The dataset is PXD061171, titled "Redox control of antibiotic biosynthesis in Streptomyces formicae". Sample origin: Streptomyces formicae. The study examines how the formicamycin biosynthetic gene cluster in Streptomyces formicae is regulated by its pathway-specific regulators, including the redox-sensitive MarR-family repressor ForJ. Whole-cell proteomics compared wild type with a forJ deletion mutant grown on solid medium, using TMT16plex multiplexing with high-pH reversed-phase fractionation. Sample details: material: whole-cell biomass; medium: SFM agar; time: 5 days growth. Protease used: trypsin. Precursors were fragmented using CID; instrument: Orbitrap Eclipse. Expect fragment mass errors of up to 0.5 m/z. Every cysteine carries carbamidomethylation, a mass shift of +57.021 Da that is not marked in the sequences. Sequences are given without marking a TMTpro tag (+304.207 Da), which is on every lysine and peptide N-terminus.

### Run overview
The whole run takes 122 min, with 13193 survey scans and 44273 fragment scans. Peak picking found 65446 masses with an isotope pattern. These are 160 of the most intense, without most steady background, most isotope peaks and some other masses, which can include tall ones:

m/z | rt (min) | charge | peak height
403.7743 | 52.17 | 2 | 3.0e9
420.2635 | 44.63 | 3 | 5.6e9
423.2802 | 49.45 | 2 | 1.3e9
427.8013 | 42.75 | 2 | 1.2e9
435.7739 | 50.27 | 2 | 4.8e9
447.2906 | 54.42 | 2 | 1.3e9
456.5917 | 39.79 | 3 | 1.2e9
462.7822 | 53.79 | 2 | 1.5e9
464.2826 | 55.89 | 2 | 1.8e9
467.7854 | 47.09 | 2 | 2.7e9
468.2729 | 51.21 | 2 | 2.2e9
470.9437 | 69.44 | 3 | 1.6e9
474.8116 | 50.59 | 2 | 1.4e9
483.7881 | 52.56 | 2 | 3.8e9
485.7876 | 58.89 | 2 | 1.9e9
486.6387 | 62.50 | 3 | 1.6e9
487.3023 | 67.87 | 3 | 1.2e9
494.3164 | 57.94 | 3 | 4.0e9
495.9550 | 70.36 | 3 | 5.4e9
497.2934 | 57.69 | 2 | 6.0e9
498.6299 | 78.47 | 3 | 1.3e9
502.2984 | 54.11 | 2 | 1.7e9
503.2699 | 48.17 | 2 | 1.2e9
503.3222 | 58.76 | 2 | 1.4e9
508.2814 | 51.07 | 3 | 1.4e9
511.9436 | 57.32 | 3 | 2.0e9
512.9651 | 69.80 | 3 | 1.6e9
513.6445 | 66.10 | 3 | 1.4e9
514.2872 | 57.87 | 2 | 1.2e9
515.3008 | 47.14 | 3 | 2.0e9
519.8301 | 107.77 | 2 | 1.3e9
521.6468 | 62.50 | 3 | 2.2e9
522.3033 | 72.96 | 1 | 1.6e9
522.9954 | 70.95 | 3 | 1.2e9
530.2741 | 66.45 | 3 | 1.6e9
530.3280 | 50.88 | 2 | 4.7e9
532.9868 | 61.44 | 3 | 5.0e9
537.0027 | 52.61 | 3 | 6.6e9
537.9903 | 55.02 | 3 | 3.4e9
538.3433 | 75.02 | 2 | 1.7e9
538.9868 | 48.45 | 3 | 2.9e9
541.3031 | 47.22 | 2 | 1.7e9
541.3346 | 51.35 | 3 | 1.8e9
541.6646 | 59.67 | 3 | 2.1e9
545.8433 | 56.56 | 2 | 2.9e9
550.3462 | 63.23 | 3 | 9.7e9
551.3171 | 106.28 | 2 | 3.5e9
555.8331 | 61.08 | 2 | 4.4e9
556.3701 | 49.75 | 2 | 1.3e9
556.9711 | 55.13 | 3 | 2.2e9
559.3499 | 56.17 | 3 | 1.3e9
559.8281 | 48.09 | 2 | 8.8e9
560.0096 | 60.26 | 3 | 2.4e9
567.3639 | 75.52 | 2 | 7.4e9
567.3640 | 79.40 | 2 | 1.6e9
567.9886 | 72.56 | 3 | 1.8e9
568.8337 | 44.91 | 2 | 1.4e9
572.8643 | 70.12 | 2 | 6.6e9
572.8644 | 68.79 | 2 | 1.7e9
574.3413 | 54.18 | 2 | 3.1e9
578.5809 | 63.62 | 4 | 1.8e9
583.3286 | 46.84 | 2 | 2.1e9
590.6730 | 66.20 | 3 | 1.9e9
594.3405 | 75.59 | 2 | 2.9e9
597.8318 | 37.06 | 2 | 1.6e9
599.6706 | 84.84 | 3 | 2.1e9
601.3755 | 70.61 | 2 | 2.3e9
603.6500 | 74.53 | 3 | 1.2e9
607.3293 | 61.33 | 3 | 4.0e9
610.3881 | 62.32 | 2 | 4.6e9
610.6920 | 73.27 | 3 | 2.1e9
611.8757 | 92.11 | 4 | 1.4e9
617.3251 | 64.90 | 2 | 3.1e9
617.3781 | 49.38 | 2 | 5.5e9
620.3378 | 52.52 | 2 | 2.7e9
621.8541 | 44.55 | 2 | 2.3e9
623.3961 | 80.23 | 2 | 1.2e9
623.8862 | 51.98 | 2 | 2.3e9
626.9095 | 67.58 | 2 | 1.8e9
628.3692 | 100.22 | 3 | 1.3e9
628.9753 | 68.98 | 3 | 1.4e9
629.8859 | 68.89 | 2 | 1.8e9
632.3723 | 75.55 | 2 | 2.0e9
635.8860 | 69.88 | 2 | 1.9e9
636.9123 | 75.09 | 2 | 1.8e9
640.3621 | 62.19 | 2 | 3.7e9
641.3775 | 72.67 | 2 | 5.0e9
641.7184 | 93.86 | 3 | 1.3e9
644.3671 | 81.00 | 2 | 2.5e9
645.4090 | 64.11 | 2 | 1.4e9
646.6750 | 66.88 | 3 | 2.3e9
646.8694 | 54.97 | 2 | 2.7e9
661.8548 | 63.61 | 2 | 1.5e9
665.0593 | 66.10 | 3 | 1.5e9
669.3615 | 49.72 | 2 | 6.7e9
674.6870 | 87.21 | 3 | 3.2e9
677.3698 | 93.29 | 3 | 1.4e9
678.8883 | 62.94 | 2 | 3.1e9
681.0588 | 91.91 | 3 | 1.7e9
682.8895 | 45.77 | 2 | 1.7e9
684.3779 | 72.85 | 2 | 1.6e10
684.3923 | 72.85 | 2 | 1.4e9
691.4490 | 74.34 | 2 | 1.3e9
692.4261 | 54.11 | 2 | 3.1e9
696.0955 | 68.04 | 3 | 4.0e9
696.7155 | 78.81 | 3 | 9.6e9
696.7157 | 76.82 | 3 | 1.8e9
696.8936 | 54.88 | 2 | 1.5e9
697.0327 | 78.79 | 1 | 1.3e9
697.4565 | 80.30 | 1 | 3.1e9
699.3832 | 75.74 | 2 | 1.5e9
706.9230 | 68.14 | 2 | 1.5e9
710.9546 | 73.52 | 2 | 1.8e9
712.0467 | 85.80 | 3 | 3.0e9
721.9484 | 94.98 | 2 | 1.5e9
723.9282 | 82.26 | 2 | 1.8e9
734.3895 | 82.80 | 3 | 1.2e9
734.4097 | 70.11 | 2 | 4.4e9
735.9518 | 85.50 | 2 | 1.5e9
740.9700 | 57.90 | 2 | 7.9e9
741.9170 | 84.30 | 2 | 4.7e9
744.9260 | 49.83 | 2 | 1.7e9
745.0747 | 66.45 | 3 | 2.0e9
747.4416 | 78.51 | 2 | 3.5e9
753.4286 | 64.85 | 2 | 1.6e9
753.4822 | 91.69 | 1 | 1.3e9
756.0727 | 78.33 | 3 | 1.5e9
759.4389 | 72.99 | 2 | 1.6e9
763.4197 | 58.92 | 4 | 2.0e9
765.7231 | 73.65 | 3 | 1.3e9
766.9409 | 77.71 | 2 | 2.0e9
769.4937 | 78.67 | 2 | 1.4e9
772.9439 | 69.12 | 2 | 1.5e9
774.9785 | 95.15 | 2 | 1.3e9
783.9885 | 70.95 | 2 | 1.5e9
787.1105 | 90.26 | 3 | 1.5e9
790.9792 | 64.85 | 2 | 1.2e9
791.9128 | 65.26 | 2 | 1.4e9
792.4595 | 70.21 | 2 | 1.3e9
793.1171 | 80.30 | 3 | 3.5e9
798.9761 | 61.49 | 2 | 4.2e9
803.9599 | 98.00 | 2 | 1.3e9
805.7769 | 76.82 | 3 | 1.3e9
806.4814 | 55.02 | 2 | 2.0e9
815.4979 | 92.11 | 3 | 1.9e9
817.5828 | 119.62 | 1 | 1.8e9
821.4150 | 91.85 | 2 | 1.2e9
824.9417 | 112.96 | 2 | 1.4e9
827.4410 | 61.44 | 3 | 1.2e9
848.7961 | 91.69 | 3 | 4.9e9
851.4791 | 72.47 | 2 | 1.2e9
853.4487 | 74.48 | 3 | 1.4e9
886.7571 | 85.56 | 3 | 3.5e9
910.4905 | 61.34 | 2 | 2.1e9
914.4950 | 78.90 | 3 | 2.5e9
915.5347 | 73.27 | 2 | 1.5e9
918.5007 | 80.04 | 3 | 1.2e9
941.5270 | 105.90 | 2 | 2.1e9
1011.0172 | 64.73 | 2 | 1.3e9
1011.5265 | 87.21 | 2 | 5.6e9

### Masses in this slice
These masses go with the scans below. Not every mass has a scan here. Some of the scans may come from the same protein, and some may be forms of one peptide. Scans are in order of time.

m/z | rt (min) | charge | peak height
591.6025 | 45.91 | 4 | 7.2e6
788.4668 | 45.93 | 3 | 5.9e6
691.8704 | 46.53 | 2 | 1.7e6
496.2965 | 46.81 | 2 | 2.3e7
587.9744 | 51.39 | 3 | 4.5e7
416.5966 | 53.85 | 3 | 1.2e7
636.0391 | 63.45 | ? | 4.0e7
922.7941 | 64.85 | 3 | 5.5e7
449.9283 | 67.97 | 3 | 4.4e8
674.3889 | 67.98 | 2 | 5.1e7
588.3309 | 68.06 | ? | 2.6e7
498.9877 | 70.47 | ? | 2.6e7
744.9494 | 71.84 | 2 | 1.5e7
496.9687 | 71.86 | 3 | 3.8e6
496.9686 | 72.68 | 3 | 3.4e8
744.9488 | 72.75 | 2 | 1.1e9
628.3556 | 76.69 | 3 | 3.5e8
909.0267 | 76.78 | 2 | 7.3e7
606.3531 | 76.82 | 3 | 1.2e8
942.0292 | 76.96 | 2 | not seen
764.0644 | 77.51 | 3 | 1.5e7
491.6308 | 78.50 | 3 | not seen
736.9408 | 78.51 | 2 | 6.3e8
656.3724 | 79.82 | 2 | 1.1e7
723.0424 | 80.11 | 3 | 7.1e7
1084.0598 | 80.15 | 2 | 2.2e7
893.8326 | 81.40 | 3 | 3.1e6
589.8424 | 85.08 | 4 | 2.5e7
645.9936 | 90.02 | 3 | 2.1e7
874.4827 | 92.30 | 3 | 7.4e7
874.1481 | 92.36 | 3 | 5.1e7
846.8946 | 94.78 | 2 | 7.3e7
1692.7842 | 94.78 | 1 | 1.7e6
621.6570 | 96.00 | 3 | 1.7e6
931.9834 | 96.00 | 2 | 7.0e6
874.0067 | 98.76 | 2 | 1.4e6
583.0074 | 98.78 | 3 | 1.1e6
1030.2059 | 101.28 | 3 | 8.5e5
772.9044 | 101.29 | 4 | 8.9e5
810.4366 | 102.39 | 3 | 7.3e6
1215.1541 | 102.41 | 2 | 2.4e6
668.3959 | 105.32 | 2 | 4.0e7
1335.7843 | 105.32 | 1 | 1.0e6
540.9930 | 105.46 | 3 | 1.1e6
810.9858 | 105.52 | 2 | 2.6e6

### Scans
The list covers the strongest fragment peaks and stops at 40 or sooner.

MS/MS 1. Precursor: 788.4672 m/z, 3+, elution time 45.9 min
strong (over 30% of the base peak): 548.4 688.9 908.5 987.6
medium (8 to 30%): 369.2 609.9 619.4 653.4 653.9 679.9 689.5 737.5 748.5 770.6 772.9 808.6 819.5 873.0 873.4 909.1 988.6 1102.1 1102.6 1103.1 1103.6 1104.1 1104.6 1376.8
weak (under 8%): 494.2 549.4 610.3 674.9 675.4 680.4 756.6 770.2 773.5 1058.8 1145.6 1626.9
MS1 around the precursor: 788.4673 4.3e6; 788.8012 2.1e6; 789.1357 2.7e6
Top candidate: KPQQQSAPAAEAPK, 99%
From: Small ribosomal subunit protein uS3 (rpsC, A0A291QDP0)
Fragment ions: 369.2 = b1^2, 494.2 = y7^2, 548.4 = y2, 549.4 = y2+i, 609.9 = b5^2, 619.4 = y3, 653.4 = b6^2, 679.9 = b7-18^2, 688.9 = b7^2, 737.5 = b1, 748.5 = y4, 756.6 = y12-18^2, 772.9 = b9^2, 808.6 = b10^2, 819.5 = y5, 873.0 = b11^2, 908.5 = b12^2, 987.6 = y7, 988.6 = y7+i, 1145.6 = y9, 1376.8 = b7, 1626.9 = y13

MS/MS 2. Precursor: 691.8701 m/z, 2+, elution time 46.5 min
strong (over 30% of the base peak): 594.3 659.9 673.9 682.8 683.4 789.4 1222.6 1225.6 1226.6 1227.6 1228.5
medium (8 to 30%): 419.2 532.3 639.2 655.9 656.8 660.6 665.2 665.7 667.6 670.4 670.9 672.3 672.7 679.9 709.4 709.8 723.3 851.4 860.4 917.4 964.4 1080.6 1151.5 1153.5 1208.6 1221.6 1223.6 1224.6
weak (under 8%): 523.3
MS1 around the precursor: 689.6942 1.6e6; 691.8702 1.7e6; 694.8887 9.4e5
Top candidate: NLQEAGYAGR, 99%
From: Acyl-CoA synthetase (NDP forming) (KY5_5978, A0A291QHK5)
Fragment ions: 419.2 = b1, 523.3 = y5, 532.3 = b2, 594.3 = y6, 682.8 = parent-18^2, 723.3 = y7, 789.4 = b4, 851.4 = y8, 860.4 = b5, 917.4 = b6, 964.4 = y9, 1080.6 = b7, 1151.5 = b8, 1208.6 = b9

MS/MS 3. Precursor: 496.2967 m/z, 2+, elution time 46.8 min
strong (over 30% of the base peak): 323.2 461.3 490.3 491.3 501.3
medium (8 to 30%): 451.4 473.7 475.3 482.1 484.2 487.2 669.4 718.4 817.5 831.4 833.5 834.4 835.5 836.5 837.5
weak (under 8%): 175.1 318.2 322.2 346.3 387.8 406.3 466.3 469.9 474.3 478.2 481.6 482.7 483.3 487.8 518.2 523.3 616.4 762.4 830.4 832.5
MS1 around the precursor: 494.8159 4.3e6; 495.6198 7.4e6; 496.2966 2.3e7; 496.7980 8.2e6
Top candidate: ADLGGVR, 65%; alternatively ADIGGVR, 35%
I/L variants: identical fragment masses.
From: Acyl-CoA synthetase (NDP forming) (KY5_5978, A0A291QHK5)
Fragment ions, assuming the first: 175.1 = y1, 474.3 = b2-17, 484.2 = y5-17, 487.2 = parent-18^2, 491.3 = b2, 501.3 = y5, 616.4 = y6, 718.4 = b5, 817.5 = b6

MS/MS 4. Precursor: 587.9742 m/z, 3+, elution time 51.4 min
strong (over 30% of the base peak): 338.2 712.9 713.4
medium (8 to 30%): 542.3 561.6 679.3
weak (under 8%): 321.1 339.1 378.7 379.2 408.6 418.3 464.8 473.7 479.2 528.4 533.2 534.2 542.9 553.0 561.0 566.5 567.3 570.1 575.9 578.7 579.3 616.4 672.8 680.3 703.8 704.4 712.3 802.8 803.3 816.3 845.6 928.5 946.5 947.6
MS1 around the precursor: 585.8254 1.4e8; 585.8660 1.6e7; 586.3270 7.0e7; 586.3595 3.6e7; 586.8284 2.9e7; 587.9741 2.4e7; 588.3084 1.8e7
Top candidate: LPTTGATHPEDYR, 99%
From: Acyl-CoA synthetase (NDP forming) (KY5_5978, A0A291QHK5)
Fragment ions: 338.2 = y2, 408.6 = y6^2, 418.3 = b1, 533.2 = b8-18^2, 542.3 = b8^2, 616.4 = b3, 672.8 = y12^2, 679.3 = y5, 680.3 = y5+i, 703.8 = b11-18^2, 712.9 = b11^2, 845.6 = b6, 946.5 = b7, 947.6 = b7+i

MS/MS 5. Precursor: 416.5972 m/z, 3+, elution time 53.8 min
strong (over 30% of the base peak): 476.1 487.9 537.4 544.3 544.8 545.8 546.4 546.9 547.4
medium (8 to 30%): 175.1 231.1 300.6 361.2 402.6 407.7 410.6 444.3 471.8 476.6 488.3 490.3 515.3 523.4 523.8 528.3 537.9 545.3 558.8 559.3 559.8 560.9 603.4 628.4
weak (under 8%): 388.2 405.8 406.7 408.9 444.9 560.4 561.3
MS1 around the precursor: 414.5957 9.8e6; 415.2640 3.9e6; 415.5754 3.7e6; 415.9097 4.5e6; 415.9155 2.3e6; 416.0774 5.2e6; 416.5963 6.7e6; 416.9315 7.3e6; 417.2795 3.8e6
Top candidate: RAILESVR, 90%; alternatively RALLESVR, 10%
I/L variants: identical fragment masses.
From: site-specific DNA-methyltransferase (adenine-specific) (KY5_6035, A0A291QHY2)
Fragment ions, assuming the first: 175.1 = y1, 231.1 = b1^2, 361.2 = y3, 444.3 = b5^2, 487.9 = b6^2, 490.3 = y4, 515.3 = b2-17, 537.4 = b7^2, 603.4 = y5, 628.4 = b3-17

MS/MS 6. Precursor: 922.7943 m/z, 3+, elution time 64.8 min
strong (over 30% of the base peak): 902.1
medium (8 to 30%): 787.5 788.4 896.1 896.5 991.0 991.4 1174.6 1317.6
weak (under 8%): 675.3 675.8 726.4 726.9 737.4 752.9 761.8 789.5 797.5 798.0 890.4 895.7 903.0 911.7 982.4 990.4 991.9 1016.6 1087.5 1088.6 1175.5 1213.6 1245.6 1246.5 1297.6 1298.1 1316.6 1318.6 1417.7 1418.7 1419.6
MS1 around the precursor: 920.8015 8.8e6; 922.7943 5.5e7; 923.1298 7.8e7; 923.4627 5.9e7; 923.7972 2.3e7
Top candidate: AVM(+15.99)DVVYNHTAASGQDPTSVLDR, 90%
From: Neopullulanase / Maltodextrin glucosidase (KY5_2221c, A0A291Q692)
Fragment ions: 675.3 = b9^2, 737.4 = b4, 787.5 = y7, 991.0 = b16^2, 1087.5 = y10, 1174.6 = y11, 1175.5 = y11+i, 1245.6 = y12, 1246.5 = y12+i, 1316.6 = y13, 1417.7 = y14

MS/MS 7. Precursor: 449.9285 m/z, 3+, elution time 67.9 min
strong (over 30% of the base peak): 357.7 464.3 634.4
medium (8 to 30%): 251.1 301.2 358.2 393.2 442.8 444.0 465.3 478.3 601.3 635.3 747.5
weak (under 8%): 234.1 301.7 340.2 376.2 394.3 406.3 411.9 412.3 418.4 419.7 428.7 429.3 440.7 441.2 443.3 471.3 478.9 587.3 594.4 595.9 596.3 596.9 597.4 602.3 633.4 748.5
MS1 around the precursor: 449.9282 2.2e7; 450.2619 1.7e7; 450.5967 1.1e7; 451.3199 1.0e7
Top candidate: LTDLHAFAR, 99%
From: Ribonuclease J (rnj, A0A291QGQ4)
Fragment ions: 301.2 = y5^2, 357.7 = y6^2, 376.2 = y3-17, 393.2 = y3, 394.3 = y3+i, 418.4 = b1, 442.8 = b5^2, 464.3 = y4, 465.3 = y4+i, 478.3 = b6^2, 587.3 = b8^2, 601.3 = y5, 602.3 = y5+i, 634.4 = b3, 635.3 = b3+i, 747.5 = b4, 748.5 = b4+i

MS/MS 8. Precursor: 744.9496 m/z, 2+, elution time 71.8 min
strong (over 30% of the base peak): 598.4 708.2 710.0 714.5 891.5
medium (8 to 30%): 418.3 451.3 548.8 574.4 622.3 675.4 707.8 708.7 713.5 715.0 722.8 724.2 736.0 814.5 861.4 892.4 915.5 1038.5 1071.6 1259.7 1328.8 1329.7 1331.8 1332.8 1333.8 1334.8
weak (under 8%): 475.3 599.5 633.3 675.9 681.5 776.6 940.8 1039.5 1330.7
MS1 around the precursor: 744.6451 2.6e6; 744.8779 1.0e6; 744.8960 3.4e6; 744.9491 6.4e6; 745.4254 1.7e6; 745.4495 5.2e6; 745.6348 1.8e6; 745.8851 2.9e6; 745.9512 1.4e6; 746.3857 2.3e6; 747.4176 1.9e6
Top candidate: LGVTTDFK, 99%
From: Small ribosomal subunit protein uS3 (rpsC, A0A291QDP0)
Fragment ions: 418.3 = b1, 451.3 = y1, 475.3 = b2, 574.4 = b3, 598.4 = y2, 599.5 = y2+i, 675.4 = b4, 713.5 = y3, 736.0 = parent-18^2, 776.6 = b5, 814.5 = y4, 891.5 = b6, 892.4 = b6+i, 915.5 = y5, 1038.5 = b7, 1039.5 = b7+i, 1071.6 = y7

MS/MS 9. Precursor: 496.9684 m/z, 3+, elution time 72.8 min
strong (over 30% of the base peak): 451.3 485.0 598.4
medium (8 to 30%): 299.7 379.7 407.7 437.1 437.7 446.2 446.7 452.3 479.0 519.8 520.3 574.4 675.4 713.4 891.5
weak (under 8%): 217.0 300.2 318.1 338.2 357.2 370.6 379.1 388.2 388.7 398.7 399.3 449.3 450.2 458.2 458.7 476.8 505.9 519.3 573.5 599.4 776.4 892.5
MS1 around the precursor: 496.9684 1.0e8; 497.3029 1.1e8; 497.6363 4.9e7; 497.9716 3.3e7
The same neutral mass as scan 8, in a different charge state. Shared peaks include that scan's b3, b4, b5, b6, y1, y2 and y3.
Top candidate: LGVTTDFK, 99%
From: Small ribosomal subunit protein uS3 (rpsC, A0A291QDP0)
Fragment ions: 299.7 = y2^2, 338.2 = b4^2, 357.2 = y3^2, 379.7 = b5-18^2, 388.7 = b5^2, 398.7 = y4-18^2, 407.7 = y4^2, 437.1 = b6-18^2, 446.2 = b6^2, 449.3 = y5-18^2, 451.3 = y1, 452.3 = y1+i, 519.8 = b7^2, 574.4 = b3, 598.4 = y2, 599.4 = y2+i, 675.4 = b4, 713.4 = y3, 776.4 = b5, 891.5 = b6, 892.5 = b6+i

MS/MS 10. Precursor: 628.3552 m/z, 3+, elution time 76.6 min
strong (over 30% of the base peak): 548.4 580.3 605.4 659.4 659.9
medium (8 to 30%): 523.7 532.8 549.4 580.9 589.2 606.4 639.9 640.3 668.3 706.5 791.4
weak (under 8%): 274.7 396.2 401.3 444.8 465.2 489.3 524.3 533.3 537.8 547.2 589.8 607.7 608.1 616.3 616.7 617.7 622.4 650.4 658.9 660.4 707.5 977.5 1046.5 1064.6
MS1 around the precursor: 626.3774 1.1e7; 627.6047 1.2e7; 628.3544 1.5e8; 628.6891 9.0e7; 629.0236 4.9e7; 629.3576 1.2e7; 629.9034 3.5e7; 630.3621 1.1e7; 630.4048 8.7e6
Top candidate: DGASGVWSLTGPK, 99%
From: Neopullulanase / Maltodextrin glucosidase (KY5_2221c, A0A291Q692)
Fragment ions: 396.2 = b6^2, 444.8 = y6-18^2, 489.3 = b7^2, 523.7 = b8-18^2, 532.8 = b8^2, 548.4 = y2, 549.4 = y2+i, 580.3 = b9-18^2, 589.2 = b9^2, 605.4 = y3, 606.4 = y3+i, 622.4 = parent-18^3, 639.9 = b10^2, 659.4 = b11-18^2 or y10-18^2, 668.3 = b11^2 or y10^2, 706.5 = y4, 707.5 = y4+i, 791.4 = b6, 977.5 = b7, 1046.5 = b8-18, 1064.6 = b8

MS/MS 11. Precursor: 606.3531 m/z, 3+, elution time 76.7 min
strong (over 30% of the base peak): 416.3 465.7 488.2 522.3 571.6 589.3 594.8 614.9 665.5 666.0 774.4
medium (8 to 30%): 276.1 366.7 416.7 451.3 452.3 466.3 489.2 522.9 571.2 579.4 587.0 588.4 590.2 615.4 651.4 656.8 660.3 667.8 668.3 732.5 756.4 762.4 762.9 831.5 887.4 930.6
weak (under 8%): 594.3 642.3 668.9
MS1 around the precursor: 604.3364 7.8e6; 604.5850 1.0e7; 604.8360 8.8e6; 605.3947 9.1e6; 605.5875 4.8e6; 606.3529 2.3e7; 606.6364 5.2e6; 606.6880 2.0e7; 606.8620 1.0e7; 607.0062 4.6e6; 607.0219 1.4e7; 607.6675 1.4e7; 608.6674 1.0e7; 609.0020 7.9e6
Top candidate: AGSLVVVINATPDTR, 99%
From: Neopullulanase / Maltodextrin glucosidase (KY5_2221c, A0A291Q692)
Fragment ions: 276.1 = y2, 465.7 = b7^2, 488.2 = y4, 489.2 = y4+i, 522.3 = b8^2, 579.4 = b9^2, 589.3 = y5, 590.2 = y5+i, 614.9 = b10^2, 642.3 = y6-18, 660.3 = y6, 665.5 = b11^2, 732.5 = b5, 756.4 = y7-18, 762.4 = b13-18^2, 774.4 = y7, 831.5 = b6, 887.4 = y8, 930.6 = b7

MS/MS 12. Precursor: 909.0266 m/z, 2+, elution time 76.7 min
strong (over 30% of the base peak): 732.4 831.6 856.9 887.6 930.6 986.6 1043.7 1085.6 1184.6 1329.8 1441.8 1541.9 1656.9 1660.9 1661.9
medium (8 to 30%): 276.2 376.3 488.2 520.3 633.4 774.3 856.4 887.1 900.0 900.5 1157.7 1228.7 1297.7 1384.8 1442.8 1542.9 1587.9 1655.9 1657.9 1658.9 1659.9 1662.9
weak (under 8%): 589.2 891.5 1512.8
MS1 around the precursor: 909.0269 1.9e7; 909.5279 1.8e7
Same neutral mass as scan 11, in a different charge state and at about the same time. Shared peaks include that scan's b5, b6, b7, y2, y4, y5, y7 and y8.
Top candidate: AGSLVVVINATPDTR, 99%
From: Neopullulanase / Maltodextrin glucosidase (KY5_2221c, A0A291Q692)
Fragment ions: 276.2 = y2, 376.3 = b1, 488.2 = y4, 520.3 = b3, 589.2 = y5, 633.4 = b4, 732.4 = b5, 774.3 = y7, 831.6 = b6, 887.6 = y8, 900.0 = parent-18^2, 930.6 = b7, 986.6 = y9, 1043.7 = b8, 1085.6 = y10, 1157.7 = b9, 1184.6 = y11, 1228.7 = b10, 1297.7 = y12, 1329.8 = b11, 1384.8 = y13, 1441.8 = y14, 1442.8 = y14+i, 1541.9 = b13, 1542.9 = b13+i

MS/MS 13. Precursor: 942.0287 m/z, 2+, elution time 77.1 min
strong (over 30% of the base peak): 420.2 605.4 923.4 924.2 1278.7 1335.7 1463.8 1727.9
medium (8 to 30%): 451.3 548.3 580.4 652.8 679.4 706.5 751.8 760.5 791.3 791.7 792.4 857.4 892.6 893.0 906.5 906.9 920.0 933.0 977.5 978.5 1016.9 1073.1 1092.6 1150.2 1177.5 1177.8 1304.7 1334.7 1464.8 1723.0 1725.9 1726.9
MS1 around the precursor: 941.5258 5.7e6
Same neutral mass as scan 10, in a different charge state and at about the same time. Recurring here: scan 10's b6, b7, y3 and y4.
Top candidate: DGASGVWSLTGPK, 99%
From: Neopullulanase / Maltodextrin glucosidase (KY5_2221c, A0A291Q692)
Fragment ions: 420.2 = b1, 451.3 = y1, 548.3 = y2 or b3, 605.4 = y3, 706.5 = y4, 791.3 = b6, 906.5 = y6, 933.0 = parent-18^2, 977.5 = b7, 1092.6 = y7, 1177.5 = b9, 1278.7 = b10, 1335.7 = y10 or b11, 1463.8 = y12, 1464.8 = y12+i

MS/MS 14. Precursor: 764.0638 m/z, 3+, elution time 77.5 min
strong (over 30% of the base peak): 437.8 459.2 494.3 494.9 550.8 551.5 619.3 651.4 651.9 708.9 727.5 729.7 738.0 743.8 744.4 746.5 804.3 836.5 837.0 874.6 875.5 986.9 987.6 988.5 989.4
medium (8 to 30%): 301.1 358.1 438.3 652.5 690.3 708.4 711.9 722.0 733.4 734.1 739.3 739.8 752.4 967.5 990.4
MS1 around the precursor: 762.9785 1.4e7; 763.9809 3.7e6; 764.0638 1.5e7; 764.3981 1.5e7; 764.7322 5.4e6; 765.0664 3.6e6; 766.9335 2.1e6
Top candidate: GGVVSAVILNSGGANACTGPQG, 90%
From: Arginine biosynthesis bifunctional protein ArgJ (argJ, A0A291Q4D9)
Fragment ions: 301.1 = y3, 358.1 = y4, 459.2 = y5, 619.3 = y6, 651.4 = b11^2, 690.3 = y7, 708.9 = b13^2, 743.8 = b14^2, 804.3 = y8, 836.5 = b16^2, 874.6 = b7, 875.5 = b7+i, 987.6 = b8, 988.5 = b8+i, 989.4 = y11, 990.4 = y11+i

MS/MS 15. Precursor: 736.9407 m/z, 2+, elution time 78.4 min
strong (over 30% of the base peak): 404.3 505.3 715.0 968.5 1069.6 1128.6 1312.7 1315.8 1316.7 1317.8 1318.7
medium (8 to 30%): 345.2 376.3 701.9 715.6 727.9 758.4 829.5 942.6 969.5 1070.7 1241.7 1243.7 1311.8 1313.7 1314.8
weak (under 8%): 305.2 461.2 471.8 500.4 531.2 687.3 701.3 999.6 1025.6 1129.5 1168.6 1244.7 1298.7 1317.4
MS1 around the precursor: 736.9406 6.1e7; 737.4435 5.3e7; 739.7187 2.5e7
Top candidate: VTPLGGLGEIGR, 99%
From: Ribonuclease J (rnj, A0A291QGQ4)
Fragment ions: 345.2 = y3, 376.3 = a1, 404.3 = b1, 505.3 = b2, 531.2 = y5, 687.3 = a4, 701.3 = y7, 715.6 = b4, 727.9 = parent-18^2, 758.4 = y8, 829.5 = b6, 942.6 = b7, 968.5 = y10, 969.5 = y10+i, 999.6 = b8, 1069.6 = y11, 1070.7 = y11+i, 1128.6 = b9, 1129.5 = b9+i, 1241.7 = b10, 1298.7 = b11

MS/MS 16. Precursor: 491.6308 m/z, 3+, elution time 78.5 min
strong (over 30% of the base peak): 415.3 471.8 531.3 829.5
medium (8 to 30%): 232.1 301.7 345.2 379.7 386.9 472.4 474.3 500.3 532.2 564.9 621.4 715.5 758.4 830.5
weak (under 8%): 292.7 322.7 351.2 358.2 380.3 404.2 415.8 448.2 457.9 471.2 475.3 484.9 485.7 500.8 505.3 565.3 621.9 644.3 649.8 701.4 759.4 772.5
The same neutral mass as scan 15, in a different charge state and at about the same time. Recurring here: that scan's b1, b2, b4, b6, y3, y5, y7 and y8.
Top candidate: VTPLGGLGEIGR, 99%
From: Ribonuclease J (rnj, A0A291QGQ4)
Fragment ions: 232.1 = y2, 301.7 = b3^2, 322.7 = y6^2, 345.2 = y3, 351.2 = y7^2, 379.7 = y8^2, 386.9 = b5^2, 404.2 = b1, 415.3 = b6^2, 471.8 = b7^2, 474.3 = y4, 475.3 = y4+i, 484.9 = y10^2, 500.3 = b8^2, 505.3 = b2, 531.3 = y5, 532.2 = y5+i, 564.9 = b9^2, 621.4 = b10^2, 644.3 = y6, 649.8 = b11^2, 701.4 = y7, 715.5 = b4, 758.4 = y8, 759.4 = y8+i, 772.5 = b5, 829.5 = b6, 830.5 = b6+i

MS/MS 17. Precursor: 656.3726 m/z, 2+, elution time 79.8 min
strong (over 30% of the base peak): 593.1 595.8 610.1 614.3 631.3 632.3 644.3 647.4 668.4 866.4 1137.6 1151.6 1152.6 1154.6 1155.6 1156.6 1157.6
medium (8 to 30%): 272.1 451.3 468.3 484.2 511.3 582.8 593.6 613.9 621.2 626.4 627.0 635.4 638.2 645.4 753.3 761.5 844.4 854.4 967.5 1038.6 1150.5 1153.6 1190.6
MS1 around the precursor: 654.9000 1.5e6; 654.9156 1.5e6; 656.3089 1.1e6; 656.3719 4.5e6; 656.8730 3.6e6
Top candidate: YAEWLAVR, 99%
From: Probable replication restart protein PriA (priA, A0A291Q3T6)
Fragment ions: 468.3 = b1, 511.3 = a2, 626.4 = y5-18, 644.3 = y5, 645.4 = y5+i, 647.4 = parent-18^2, 668.4 = b3, 844.4 = y7, 854.4 = b4, 967.5 = b5, 1038.6 = b6, 1137.6 = b7

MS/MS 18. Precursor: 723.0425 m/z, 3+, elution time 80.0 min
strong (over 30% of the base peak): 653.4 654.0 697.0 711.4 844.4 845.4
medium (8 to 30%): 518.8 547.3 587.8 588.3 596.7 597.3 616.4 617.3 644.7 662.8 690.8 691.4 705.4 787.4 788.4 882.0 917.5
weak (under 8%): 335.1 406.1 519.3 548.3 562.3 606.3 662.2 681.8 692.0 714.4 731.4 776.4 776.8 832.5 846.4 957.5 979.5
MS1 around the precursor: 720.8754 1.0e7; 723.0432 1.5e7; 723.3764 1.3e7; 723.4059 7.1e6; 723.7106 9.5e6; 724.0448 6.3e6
Top candidate: ELPSTFGSSLGGNPLACR, 99%
From: Acetylornithine aminotransferase (KY5_0298c, A0A291Q1E7)
Fragment ions: 335.1 = y2, 406.1 = y3, 518.8 = b7^2, 519.3 = y4, 547.3 = b2, 596.7 = b9-18^2, 616.4 = y5, 617.3 = y5+i, 653.4 = b10-18^2, 662.8 = b10^2, 681.8 = b11-18^2, 690.8 = b11^2, 731.4 = b4, 776.4 = b13^2, 787.4 = y7, 832.5 = b5, 844.4 = y8, 845.4 = y8+i, 957.5 = y9, 979.5 = b6

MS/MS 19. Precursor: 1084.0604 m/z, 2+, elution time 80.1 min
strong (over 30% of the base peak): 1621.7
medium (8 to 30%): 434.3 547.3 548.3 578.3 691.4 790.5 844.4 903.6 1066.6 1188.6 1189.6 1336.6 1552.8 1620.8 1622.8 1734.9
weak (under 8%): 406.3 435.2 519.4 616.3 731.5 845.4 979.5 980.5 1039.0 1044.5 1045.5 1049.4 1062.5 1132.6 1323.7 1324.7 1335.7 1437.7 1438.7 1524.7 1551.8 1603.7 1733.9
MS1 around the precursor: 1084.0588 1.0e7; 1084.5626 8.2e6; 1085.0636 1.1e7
Same neutral mass as scan 18, at another charge and at about the same time. The peaks in common include that scan's b2, b4, b6, y5 and y8.
Top candidate: ELPSTFGSSLGGNPLACR, 99%
From: Acetylornithine aminotransferase (KY5_0298c, A0A291Q1E7)
Fragment ions: 434.3 = b1, 435.2 = b1+i, 547.3 = b2, 548.3 = b2+i, 616.3 = y5, 731.5 = b4, 844.4 = y8, 845.4 = y8+i, 979.5 = b6, 980.5 = b6+i, 1044.5 = y10, 1188.6 = y12, 1323.7 = b10, 1335.7 = y13, 1437.7 = b12, 1438.7 = b12+i, 1551.8 = b13, 1603.7 = y16-17, 1620.8 = y16, 1733.9 = y17

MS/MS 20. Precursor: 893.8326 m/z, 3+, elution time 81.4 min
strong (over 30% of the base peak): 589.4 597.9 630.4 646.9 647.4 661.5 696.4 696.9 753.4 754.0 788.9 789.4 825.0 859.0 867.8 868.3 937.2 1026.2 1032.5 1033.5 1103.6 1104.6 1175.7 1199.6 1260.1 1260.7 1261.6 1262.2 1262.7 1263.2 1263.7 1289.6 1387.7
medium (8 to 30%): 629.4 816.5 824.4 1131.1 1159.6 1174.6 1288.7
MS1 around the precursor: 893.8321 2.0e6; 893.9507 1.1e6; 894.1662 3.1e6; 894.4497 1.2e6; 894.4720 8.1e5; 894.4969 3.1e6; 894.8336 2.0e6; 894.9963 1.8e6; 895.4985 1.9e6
Top candidate: DIKVEVVNAASEADAVEVGR, 90%
From: Arginine biosynthesis bifunctional protein ArgJ (argJ, A0A291Q4D9)
Fragment ions: 630.4 = y6, 646.9 = b6^2, 753.4 = b8^2, 816.5 = y8, 825.0 = b10^2, 868.3 = b11^2, 1032.5 = y10, 1103.6 = y11, 1104.6 = y11+i, 1131.1 = y19^2, 1174.6 = y12, 1288.7 = y13, 1387.7 = y14

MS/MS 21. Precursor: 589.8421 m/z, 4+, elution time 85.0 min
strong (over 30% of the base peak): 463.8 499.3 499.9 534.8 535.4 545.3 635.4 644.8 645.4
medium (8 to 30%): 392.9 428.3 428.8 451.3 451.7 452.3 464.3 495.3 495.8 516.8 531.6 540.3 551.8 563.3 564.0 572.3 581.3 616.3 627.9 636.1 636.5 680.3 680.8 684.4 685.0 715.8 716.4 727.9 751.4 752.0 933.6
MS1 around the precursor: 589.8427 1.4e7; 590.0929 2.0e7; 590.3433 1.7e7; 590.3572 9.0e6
Top candidate: LLPGVAAAAGELSAHGGEK, 99%
From: Arginine biosynthesis bifunctional protein ArgJ (argJ, A0A291Q4D9)
Fragment ions: 451.3 = y1, 534.8 = b9^2, 563.3 = b10^2 or y2-17, 616.3 = y9^2, 627.9 = b11^2, 644.8 = y10^2, 680.8 = y11^2, 684.4 = b12^2, 715.8 = y12^2, 727.9 = b13^2, 751.4 = y13^2

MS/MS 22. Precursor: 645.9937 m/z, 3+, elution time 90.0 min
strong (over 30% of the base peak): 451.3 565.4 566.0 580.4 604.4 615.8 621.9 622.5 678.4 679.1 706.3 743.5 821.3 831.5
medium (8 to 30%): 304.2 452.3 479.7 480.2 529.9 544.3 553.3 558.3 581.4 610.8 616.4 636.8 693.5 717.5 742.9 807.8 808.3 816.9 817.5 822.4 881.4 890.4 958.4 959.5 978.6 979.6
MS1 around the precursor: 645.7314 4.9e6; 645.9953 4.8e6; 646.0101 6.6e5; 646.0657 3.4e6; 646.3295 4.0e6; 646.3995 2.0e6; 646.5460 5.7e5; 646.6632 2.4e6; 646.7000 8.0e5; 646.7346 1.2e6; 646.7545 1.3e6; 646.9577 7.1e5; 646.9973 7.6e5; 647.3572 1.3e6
Top candidate: WIINFHDWSEER, 99%
From: site-specific DNA-methyltransferase (adenine-specific) (KY5_6035, A0A291QHY2)
Fragment ions: 304.2 = y2, 479.7 = y7^2, 544.3 = y8-18^2, 553.3 = y8^2, 558.3 = b6^2, 604.4 = b2, 615.8 = b7^2, 706.3 = y5, 717.5 = b3, 743.5 = b9-18^2, 816.9 = b10^2, 821.3 = y6, 822.4 = y6+i, 831.5 = b4, 881.4 = b11^2, 958.4 = y7, 959.5 = y7+i, 978.6 = b5, 979.6 = b5+i

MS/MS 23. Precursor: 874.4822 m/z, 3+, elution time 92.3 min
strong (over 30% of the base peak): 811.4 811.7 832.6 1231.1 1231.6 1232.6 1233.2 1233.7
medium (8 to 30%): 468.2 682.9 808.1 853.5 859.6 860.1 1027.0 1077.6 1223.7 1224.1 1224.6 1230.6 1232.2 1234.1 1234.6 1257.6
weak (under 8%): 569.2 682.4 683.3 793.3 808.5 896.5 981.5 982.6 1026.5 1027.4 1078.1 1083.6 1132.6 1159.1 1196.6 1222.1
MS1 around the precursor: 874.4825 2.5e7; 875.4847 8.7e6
Top candidate: YTPTDVFETLPRPELTPALR at M+1, 60%
From: site-specific DNA-methyltransferase (adenine-specific) (KY5_6035, A0A291QHY2), if the peptide is right
Fragment ions: 468.2 = b1, 569.2 = b2, 682.9 = y12^2, 896.5 = y8, 981.5 = b6, 1027.0 = y18^2, 1132.6 = y10-17, 1224.1 = b19^2, 1257.6 = b8

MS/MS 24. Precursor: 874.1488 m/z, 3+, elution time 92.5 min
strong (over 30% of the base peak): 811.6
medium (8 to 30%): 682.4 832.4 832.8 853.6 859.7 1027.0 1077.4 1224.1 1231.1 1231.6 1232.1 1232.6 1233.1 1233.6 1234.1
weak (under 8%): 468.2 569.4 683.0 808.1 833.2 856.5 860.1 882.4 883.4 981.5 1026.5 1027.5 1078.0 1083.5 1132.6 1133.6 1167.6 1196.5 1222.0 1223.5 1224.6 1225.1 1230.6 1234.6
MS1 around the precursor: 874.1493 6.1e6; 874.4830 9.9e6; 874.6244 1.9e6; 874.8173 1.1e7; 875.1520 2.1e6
Top candidate: YTPTDVFETLPRPELTPALR, 90%
From: site-specific DNA-methyltransferase (adenine-specific) (KY5_6035, A0A291QHY2)
Fragment ions: 468.2 = b1, 569.4 = b2, 682.4 = y12^2, 811.6 = y14-18^2, 882.4 = b5, 883.4 = b5+i, 981.5 = b6, 1027.0 = y18^2, 1077.4 = y19^2, 1224.1 = b19^2

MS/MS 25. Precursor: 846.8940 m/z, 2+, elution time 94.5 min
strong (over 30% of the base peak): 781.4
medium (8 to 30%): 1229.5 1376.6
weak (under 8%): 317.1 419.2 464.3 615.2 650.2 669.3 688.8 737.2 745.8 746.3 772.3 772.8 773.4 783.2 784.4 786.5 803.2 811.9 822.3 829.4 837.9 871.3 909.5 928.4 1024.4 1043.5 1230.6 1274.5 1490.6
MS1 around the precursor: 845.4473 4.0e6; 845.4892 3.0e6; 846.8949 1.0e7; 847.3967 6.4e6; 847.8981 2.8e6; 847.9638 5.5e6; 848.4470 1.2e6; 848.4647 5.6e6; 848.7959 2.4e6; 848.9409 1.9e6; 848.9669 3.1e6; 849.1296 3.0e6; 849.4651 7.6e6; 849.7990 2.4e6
Top candidate: NSYDSGDWFNAL, 99%
From: Neopullulanase / Maltodextrin glucosidase (KY5_2221c, A0A291Q692)
Fragment ions: 317.1 = y3, 419.2 = b1, 464.3 = y4, 669.3 = b3, 784.4 = b4, 928.4 = b6, 1024.4 = y9, 1043.5 = b7, 1229.5 = b8, 1230.6 = b8+i, 1376.6 = b9, 1490.6 = b10

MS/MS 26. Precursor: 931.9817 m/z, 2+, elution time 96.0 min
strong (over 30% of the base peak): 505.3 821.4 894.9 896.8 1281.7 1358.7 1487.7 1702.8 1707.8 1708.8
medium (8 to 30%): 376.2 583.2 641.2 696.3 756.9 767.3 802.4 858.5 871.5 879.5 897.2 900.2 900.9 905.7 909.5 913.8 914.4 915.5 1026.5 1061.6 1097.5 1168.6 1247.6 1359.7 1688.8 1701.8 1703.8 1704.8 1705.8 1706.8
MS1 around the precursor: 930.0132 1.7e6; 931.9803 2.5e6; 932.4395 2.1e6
Top candidate: AEPCWLWQELAR, 99%
From: Acetylornithine aminotransferase (KY5_0298c, A0A291Q1E7)
Fragment ions: 376.2 = b1, 505.3 = b2, 802.4 = y6, 1061.6 = b6, 1247.6 = b7, 1358.7 = y10, 1359.7 = y10+i, 1487.7 = y11, 1688.8 = b11

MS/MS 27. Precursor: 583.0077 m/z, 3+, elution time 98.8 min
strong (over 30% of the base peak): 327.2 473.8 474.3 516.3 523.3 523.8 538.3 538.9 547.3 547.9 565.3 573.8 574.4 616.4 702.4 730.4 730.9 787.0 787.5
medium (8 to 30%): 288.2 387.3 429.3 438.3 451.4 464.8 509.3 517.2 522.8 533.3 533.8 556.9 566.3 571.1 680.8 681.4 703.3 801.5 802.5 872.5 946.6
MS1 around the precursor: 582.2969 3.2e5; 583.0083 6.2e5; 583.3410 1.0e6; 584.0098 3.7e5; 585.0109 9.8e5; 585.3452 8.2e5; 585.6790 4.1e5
Top candidate: AVLGTEAVWEVLR, 90%
From: Acetylornithine aminotransferase (KY5_0298c, A0A291Q1E7)
Fragment ions: 288.2 = y2, 387.3 = y3, 429.3 = b6-18^2, 438.3 = b6^2, 464.8 = b7-18^2, 473.8 = b7^2, 516.3 = y4, 523.3 = b8^2, 616.4 = b9^2, 680.8 = b10^2, 702.4 = y5, 703.3 = y5+i, 730.4 = b11^2, 787.0 = b12^2, 801.5 = y6, 802.5 = y6+i, 872.5 = y7, 946.6 = b7

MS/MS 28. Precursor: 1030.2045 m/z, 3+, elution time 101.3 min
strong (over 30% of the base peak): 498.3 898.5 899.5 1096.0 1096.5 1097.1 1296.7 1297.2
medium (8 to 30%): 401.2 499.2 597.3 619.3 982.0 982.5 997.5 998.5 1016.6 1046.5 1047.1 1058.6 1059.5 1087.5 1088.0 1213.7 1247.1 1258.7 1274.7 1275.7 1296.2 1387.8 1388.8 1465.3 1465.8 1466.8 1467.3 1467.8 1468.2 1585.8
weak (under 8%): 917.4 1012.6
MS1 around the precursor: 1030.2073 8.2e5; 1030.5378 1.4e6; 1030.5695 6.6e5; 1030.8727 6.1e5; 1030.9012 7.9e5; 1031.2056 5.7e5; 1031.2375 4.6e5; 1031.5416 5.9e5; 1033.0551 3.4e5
Top candidate: LSEEGIDLLLSDSTNAEVPGFVPPER, 90%
From: Ribonuclease J (rnj, A0A291QGQ4)
Fragment ions: 401.2 = y3, 498.3 = y4, 499.2 = y4+i, 597.3 = y5, 898.5 = y8, 899.5 = y8+i, 982.5 = b16^2, 997.5 = y9, 998.5 = y9+i, 1046.5 = b17^2, 1096.5 = b18^2, 1247.1 = b21^2, 1274.7 = b9, 1275.7 = b9+i, 1296.7 = b22^2, 1387.8 = b10

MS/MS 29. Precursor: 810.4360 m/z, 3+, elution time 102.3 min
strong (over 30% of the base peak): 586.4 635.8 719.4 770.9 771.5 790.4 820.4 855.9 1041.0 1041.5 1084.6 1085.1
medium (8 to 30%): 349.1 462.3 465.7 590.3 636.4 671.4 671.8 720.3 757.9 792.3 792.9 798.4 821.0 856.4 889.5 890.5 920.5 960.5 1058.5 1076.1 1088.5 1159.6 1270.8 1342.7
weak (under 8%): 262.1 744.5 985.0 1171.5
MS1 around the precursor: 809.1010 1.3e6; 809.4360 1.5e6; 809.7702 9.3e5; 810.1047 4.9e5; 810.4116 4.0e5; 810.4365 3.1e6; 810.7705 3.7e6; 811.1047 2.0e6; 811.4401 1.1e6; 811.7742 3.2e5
Top candidate: NPEVDAQLVAQAVAEQLSSR, 99%
From: Small ribosomal subunit protein uS3 (rpsC, A0A291QDP0)
Fragment ions: 262.1 = y2, 349.1 = y3, 462.3 = y4, 465.7 = b6^2, 586.4 = b8^2, 590.3 = y5, 635.8 = b9^2, 671.4 = b10^2, 719.4 = y6, 720.3 = y6+i, 744.5 = b4, 770.9 = b12^2, 790.4 = y7, 820.4 = b13^2, 855.9 = b14^2, 889.5 = y8, 890.5 = y8+i, 920.5 = b15^2, 960.5 = y9, 985.0 = b16^2, 1041.0 = b17^2, 1058.5 = b7, 1084.6 = b18^2, 1088.5 = y10, 1159.6 = y11, 1171.5 = b8, 1270.8 = b9

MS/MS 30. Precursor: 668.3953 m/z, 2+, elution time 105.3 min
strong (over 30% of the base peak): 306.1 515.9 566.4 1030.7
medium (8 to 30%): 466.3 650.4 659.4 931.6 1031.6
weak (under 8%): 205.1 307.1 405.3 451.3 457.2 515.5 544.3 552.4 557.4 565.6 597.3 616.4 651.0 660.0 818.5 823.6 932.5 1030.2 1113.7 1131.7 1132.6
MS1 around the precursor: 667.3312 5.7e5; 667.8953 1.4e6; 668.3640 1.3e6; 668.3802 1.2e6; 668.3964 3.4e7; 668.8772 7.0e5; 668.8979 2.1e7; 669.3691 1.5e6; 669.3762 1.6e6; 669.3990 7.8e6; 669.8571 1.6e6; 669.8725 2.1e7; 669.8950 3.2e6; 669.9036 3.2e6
Top candidate: LVVDSLVTW, 99%
From: Neopullulanase / Maltodextrin glucosidase (KY5_2221c, A0A291Q692)
Fragment ions: 205.1 = y1, 306.1 = y2, 405.3 = y3, 616.4 = b3, 659.4 = parent-18^2, 818.5 = b5, 931.6 = b6, 932.5 = b6+i, 1030.7 = b7, 1031.6 = b7+i, 1113.7 = b8-18, 1131.7 = b8, 1132.6 = b8+i

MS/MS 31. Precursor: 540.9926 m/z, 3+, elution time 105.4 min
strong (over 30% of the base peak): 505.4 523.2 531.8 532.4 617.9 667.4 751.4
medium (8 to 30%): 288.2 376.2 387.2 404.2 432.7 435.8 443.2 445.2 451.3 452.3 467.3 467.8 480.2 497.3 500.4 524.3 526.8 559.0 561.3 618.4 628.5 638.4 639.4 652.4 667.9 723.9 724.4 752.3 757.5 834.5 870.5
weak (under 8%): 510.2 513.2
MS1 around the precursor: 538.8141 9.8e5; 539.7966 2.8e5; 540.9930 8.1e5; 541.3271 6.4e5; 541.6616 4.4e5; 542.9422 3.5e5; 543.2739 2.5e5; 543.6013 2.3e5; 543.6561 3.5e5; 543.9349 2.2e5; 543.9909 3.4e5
Top candidate: EFAVLEQLVLR, 99%
From: Two-component response regulator (KY5_5520, A0A291QG52)
Fragment ions: 288.2 = y2, 387.2 = y3, 432.7 = b5^2, 435.8 = y7^2, 497.3 = b6^2, 500.4 = y4, 561.3 = b7^2, 617.9 = b8^2, 628.5 = y5, 652.4 = b3, 667.4 = b9^2, 723.9 = b10^2, 751.4 = b4, 752.3 = b4+i, 757.5 = y6, 870.5 = y7

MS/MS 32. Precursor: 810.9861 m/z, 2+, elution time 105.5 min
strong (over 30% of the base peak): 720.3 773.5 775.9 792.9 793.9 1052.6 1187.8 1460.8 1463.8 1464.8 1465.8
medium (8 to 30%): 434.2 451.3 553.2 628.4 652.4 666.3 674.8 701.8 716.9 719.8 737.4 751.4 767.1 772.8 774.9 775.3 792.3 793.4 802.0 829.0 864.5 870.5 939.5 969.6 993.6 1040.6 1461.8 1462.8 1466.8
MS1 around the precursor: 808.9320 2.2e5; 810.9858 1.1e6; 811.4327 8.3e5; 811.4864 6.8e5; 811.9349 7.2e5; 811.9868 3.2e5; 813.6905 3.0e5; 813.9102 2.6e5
Same neutral mass as scan 31, in a different charge state and at about the same time. Shared peaks include that scan's b3, b4, y5 and y7.
Top candidate: EFAVLEQLVLR, 99%
From: Two-component response regulator (KY5_5520, A0A291QG52)
Fragment ions: 434.2 = b1, 553.2 = a2, 628.4 = y5, 652.4 = b3, 751.4 = b4, 802.0 = parent-18^2, 864.5 = b5, 870.5 = y7, 969.6 = y8, 993.6 = b6, 1040.6 = y9, 1187.8 = y10

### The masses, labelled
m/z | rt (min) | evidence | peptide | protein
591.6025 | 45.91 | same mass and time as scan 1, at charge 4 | KPQQQSAPAAEAPK | rpsC
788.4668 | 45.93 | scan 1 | KPQQQSAPAAEAPK | rpsC
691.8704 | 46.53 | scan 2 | NLQEAGYAGR | Acyl-CoA synthetase (NDP forming) (A0A291QHK5)
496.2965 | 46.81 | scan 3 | ADLGGVR (I or L uncertain) | Acyl-CoA synthetase (NDP forming) (A0A291QHK5)
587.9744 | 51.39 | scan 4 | LPTTGATHPEDYR | Acyl-CoA synthetase (NDP forming) (A0A291QHK5)
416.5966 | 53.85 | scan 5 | RAILESVR | site-specific DNA-methyltransferase (adenine-specific) (A0A291QHY2)
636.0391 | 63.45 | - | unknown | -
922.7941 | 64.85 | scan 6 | AVM(+15.99)DVVYNHTAASGQDPTSVLDR | Neopullulanase / Maltodextrin glucosidase (A0A291Q692)
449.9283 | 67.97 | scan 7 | LTDLHAFAR | rnj
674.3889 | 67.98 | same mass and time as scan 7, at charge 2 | LTDLHAFAR | rnj
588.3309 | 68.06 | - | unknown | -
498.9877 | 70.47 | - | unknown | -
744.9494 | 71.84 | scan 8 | LGVTTDFK | rpsC
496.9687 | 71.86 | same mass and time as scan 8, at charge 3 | LGVTTDFK | rpsC
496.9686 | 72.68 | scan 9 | LGVTTDFK | rpsC
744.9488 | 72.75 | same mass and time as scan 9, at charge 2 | LGVTTDFK | rpsC
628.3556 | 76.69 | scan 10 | DGASGVWSLTGPK | Neopullulanase / Maltodextrin glucosidase (A0A291Q692)
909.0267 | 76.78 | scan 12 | AGSLVVVINATPDTR | Neopullulanase / Maltodextrin glucosidase (A0A291Q692)
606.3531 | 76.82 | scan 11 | AGSLVVVINATPDTR | Neopullulanase / Maltodextrin glucosidase (A0A291Q692)
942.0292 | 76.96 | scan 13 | DGASGVWSLTGPK | Neopullulanase / Maltodextrin glucosidase (A0A291Q692)
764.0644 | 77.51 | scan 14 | GGVVSAVILNSGGANACTGPQG | argJ
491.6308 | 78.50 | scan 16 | VTPLGGLGEIGR | rnj
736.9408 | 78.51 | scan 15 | VTPLGGLGEIGR | rnj
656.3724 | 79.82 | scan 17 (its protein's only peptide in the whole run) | YAEWLAVR | priA (rests on one peptide)
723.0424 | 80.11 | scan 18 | ELPSTFGSSLGGNPLACR | Acetylornithine aminotransferase (A0A291Q1E7)
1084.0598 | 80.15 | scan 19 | ELPSTFGSSLGGNPLACR | Acetylornithine aminotransferase (A0A291Q1E7)
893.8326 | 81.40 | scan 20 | DIKVEVVNAASEADAVEVGR | argJ
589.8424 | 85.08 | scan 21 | LLPGVAAAAGELSAHGGEK | argJ
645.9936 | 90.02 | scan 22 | WIINFHDWSEER | site-specific DNA-methyltransferase (adenine-specific) (A0A291QHY2)
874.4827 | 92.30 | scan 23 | YTPTDVFETLPRPELTPALR at M+1 (uncertain) | site-specific DNA-methyltransferase (adenine-specific) (A0A291QHY2), if the peptide is right
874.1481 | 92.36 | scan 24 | YTPTDVFETLPRPELTPALR | site-specific DNA-methyltransferase (adenine-specific) (A0A291QHY2)
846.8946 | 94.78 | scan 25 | NSYDSGDWFNAL | Neopullulanase / Maltodextrin glucosidase (A0A291Q692)
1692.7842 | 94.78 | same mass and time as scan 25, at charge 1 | NSYDSGDWFNAL | Neopullulanase / Maltodextrin glucosidase (A0A291Q692)
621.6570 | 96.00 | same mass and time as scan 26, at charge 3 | AEPCWLWQELAR | Acetylornithine aminotransferase (A0A291Q1E7)
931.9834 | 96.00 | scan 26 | AEPCWLWQELAR | Acetylornithine aminotransferase (A0A291Q1E7)
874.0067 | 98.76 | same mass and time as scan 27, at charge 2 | AVLGTEAVWEVLR | Acetylornithine aminotransferase (A0A291Q1E7)
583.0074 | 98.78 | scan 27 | AVLGTEAVWEVLR | Acetylornithine aminotransferase (A0A291Q1E7)
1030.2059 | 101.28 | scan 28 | LSEEGIDLLLSDSTNAEVPGFVPPER | rnj
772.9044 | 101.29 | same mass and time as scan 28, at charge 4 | LSEEGIDLLLSDSTNAEVPGFVPPER | rnj
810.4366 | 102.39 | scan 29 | NPEVDAQLVAQAVAEQLSSR | rpsC
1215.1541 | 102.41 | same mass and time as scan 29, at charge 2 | NPEVDAQLVAQAVAEQLSSR | rpsC
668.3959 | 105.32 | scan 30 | LVVDSLVTW | Neopullulanase / Maltodextrin glucosidase (A0A291Q692)
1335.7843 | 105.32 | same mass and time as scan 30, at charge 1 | LVVDSLVTW | Neopullulanase / Maltodextrin glucosidase (A0A291Q692)
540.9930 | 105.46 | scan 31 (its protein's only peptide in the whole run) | EFAVLEQLVLR | Two-component response regulator (A0A291QG52) (rests on one peptide)
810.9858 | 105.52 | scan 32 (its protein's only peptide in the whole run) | EFAVLEQLVLR | Two-component response regulator (A0A291QG52) (rests on one peptide)

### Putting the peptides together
- Scans 1, 8, 9 and 29: 3 peptides of Small ribosomal subunit protein uS3 (rpsC, A0A291QDP0). These scans cover residues 12-19, 107-126 and 249-262 of its 280 residues.
- Scans 2, 3 and 4: 3 peptides of Acyl-CoA synthetase (NDP forming) (KY5_5978, A0A291QHK5). These scans cover residues 237-246, 647-659 and 774-780 of its 946 residues.
- Scans 5, 22 and 24: 3 peptides of site-specific DNA-methyltransferase (adenine-specific) (KY5_6035, A0A291QHY2). These scans cover residues 819-826, 1130-1141 and 1253-1272 of its 1407 residues. Scan 23 may belong here too.
- Scans 6, 10, 11, 12, 13, 25 and 30: 5 peptides of Neopullulanase / Maltodextrin glucosidase (KY5_2221c, A0A291Q692). These scans cover residues 212-224, 435-457, 491-499, 737-748 and 839-853 of its 906 residues.
- Scans 7, 15, 16 and 28: 3 peptides of Ribonuclease J (rnj, A0A291QGQ4). These scans cover residues 21-32 and 185-219 of its 561 residues.
- Scans 14, 20 and 21: 3 peptides of Arginine biosynthesis bifunctional protein ArgJ (argJ, A0A291Q4D9). These scans cover residues 61-82, 122-140 and 265-284 of its 384 residues.
- Scans 18, 19, 26 and 27: 3 peptides of Acetylornithine aminotransferase (KY5_0298c, A0A291Q1E7). These scans cover residues 267-297 and 492-503 of its 560 residues.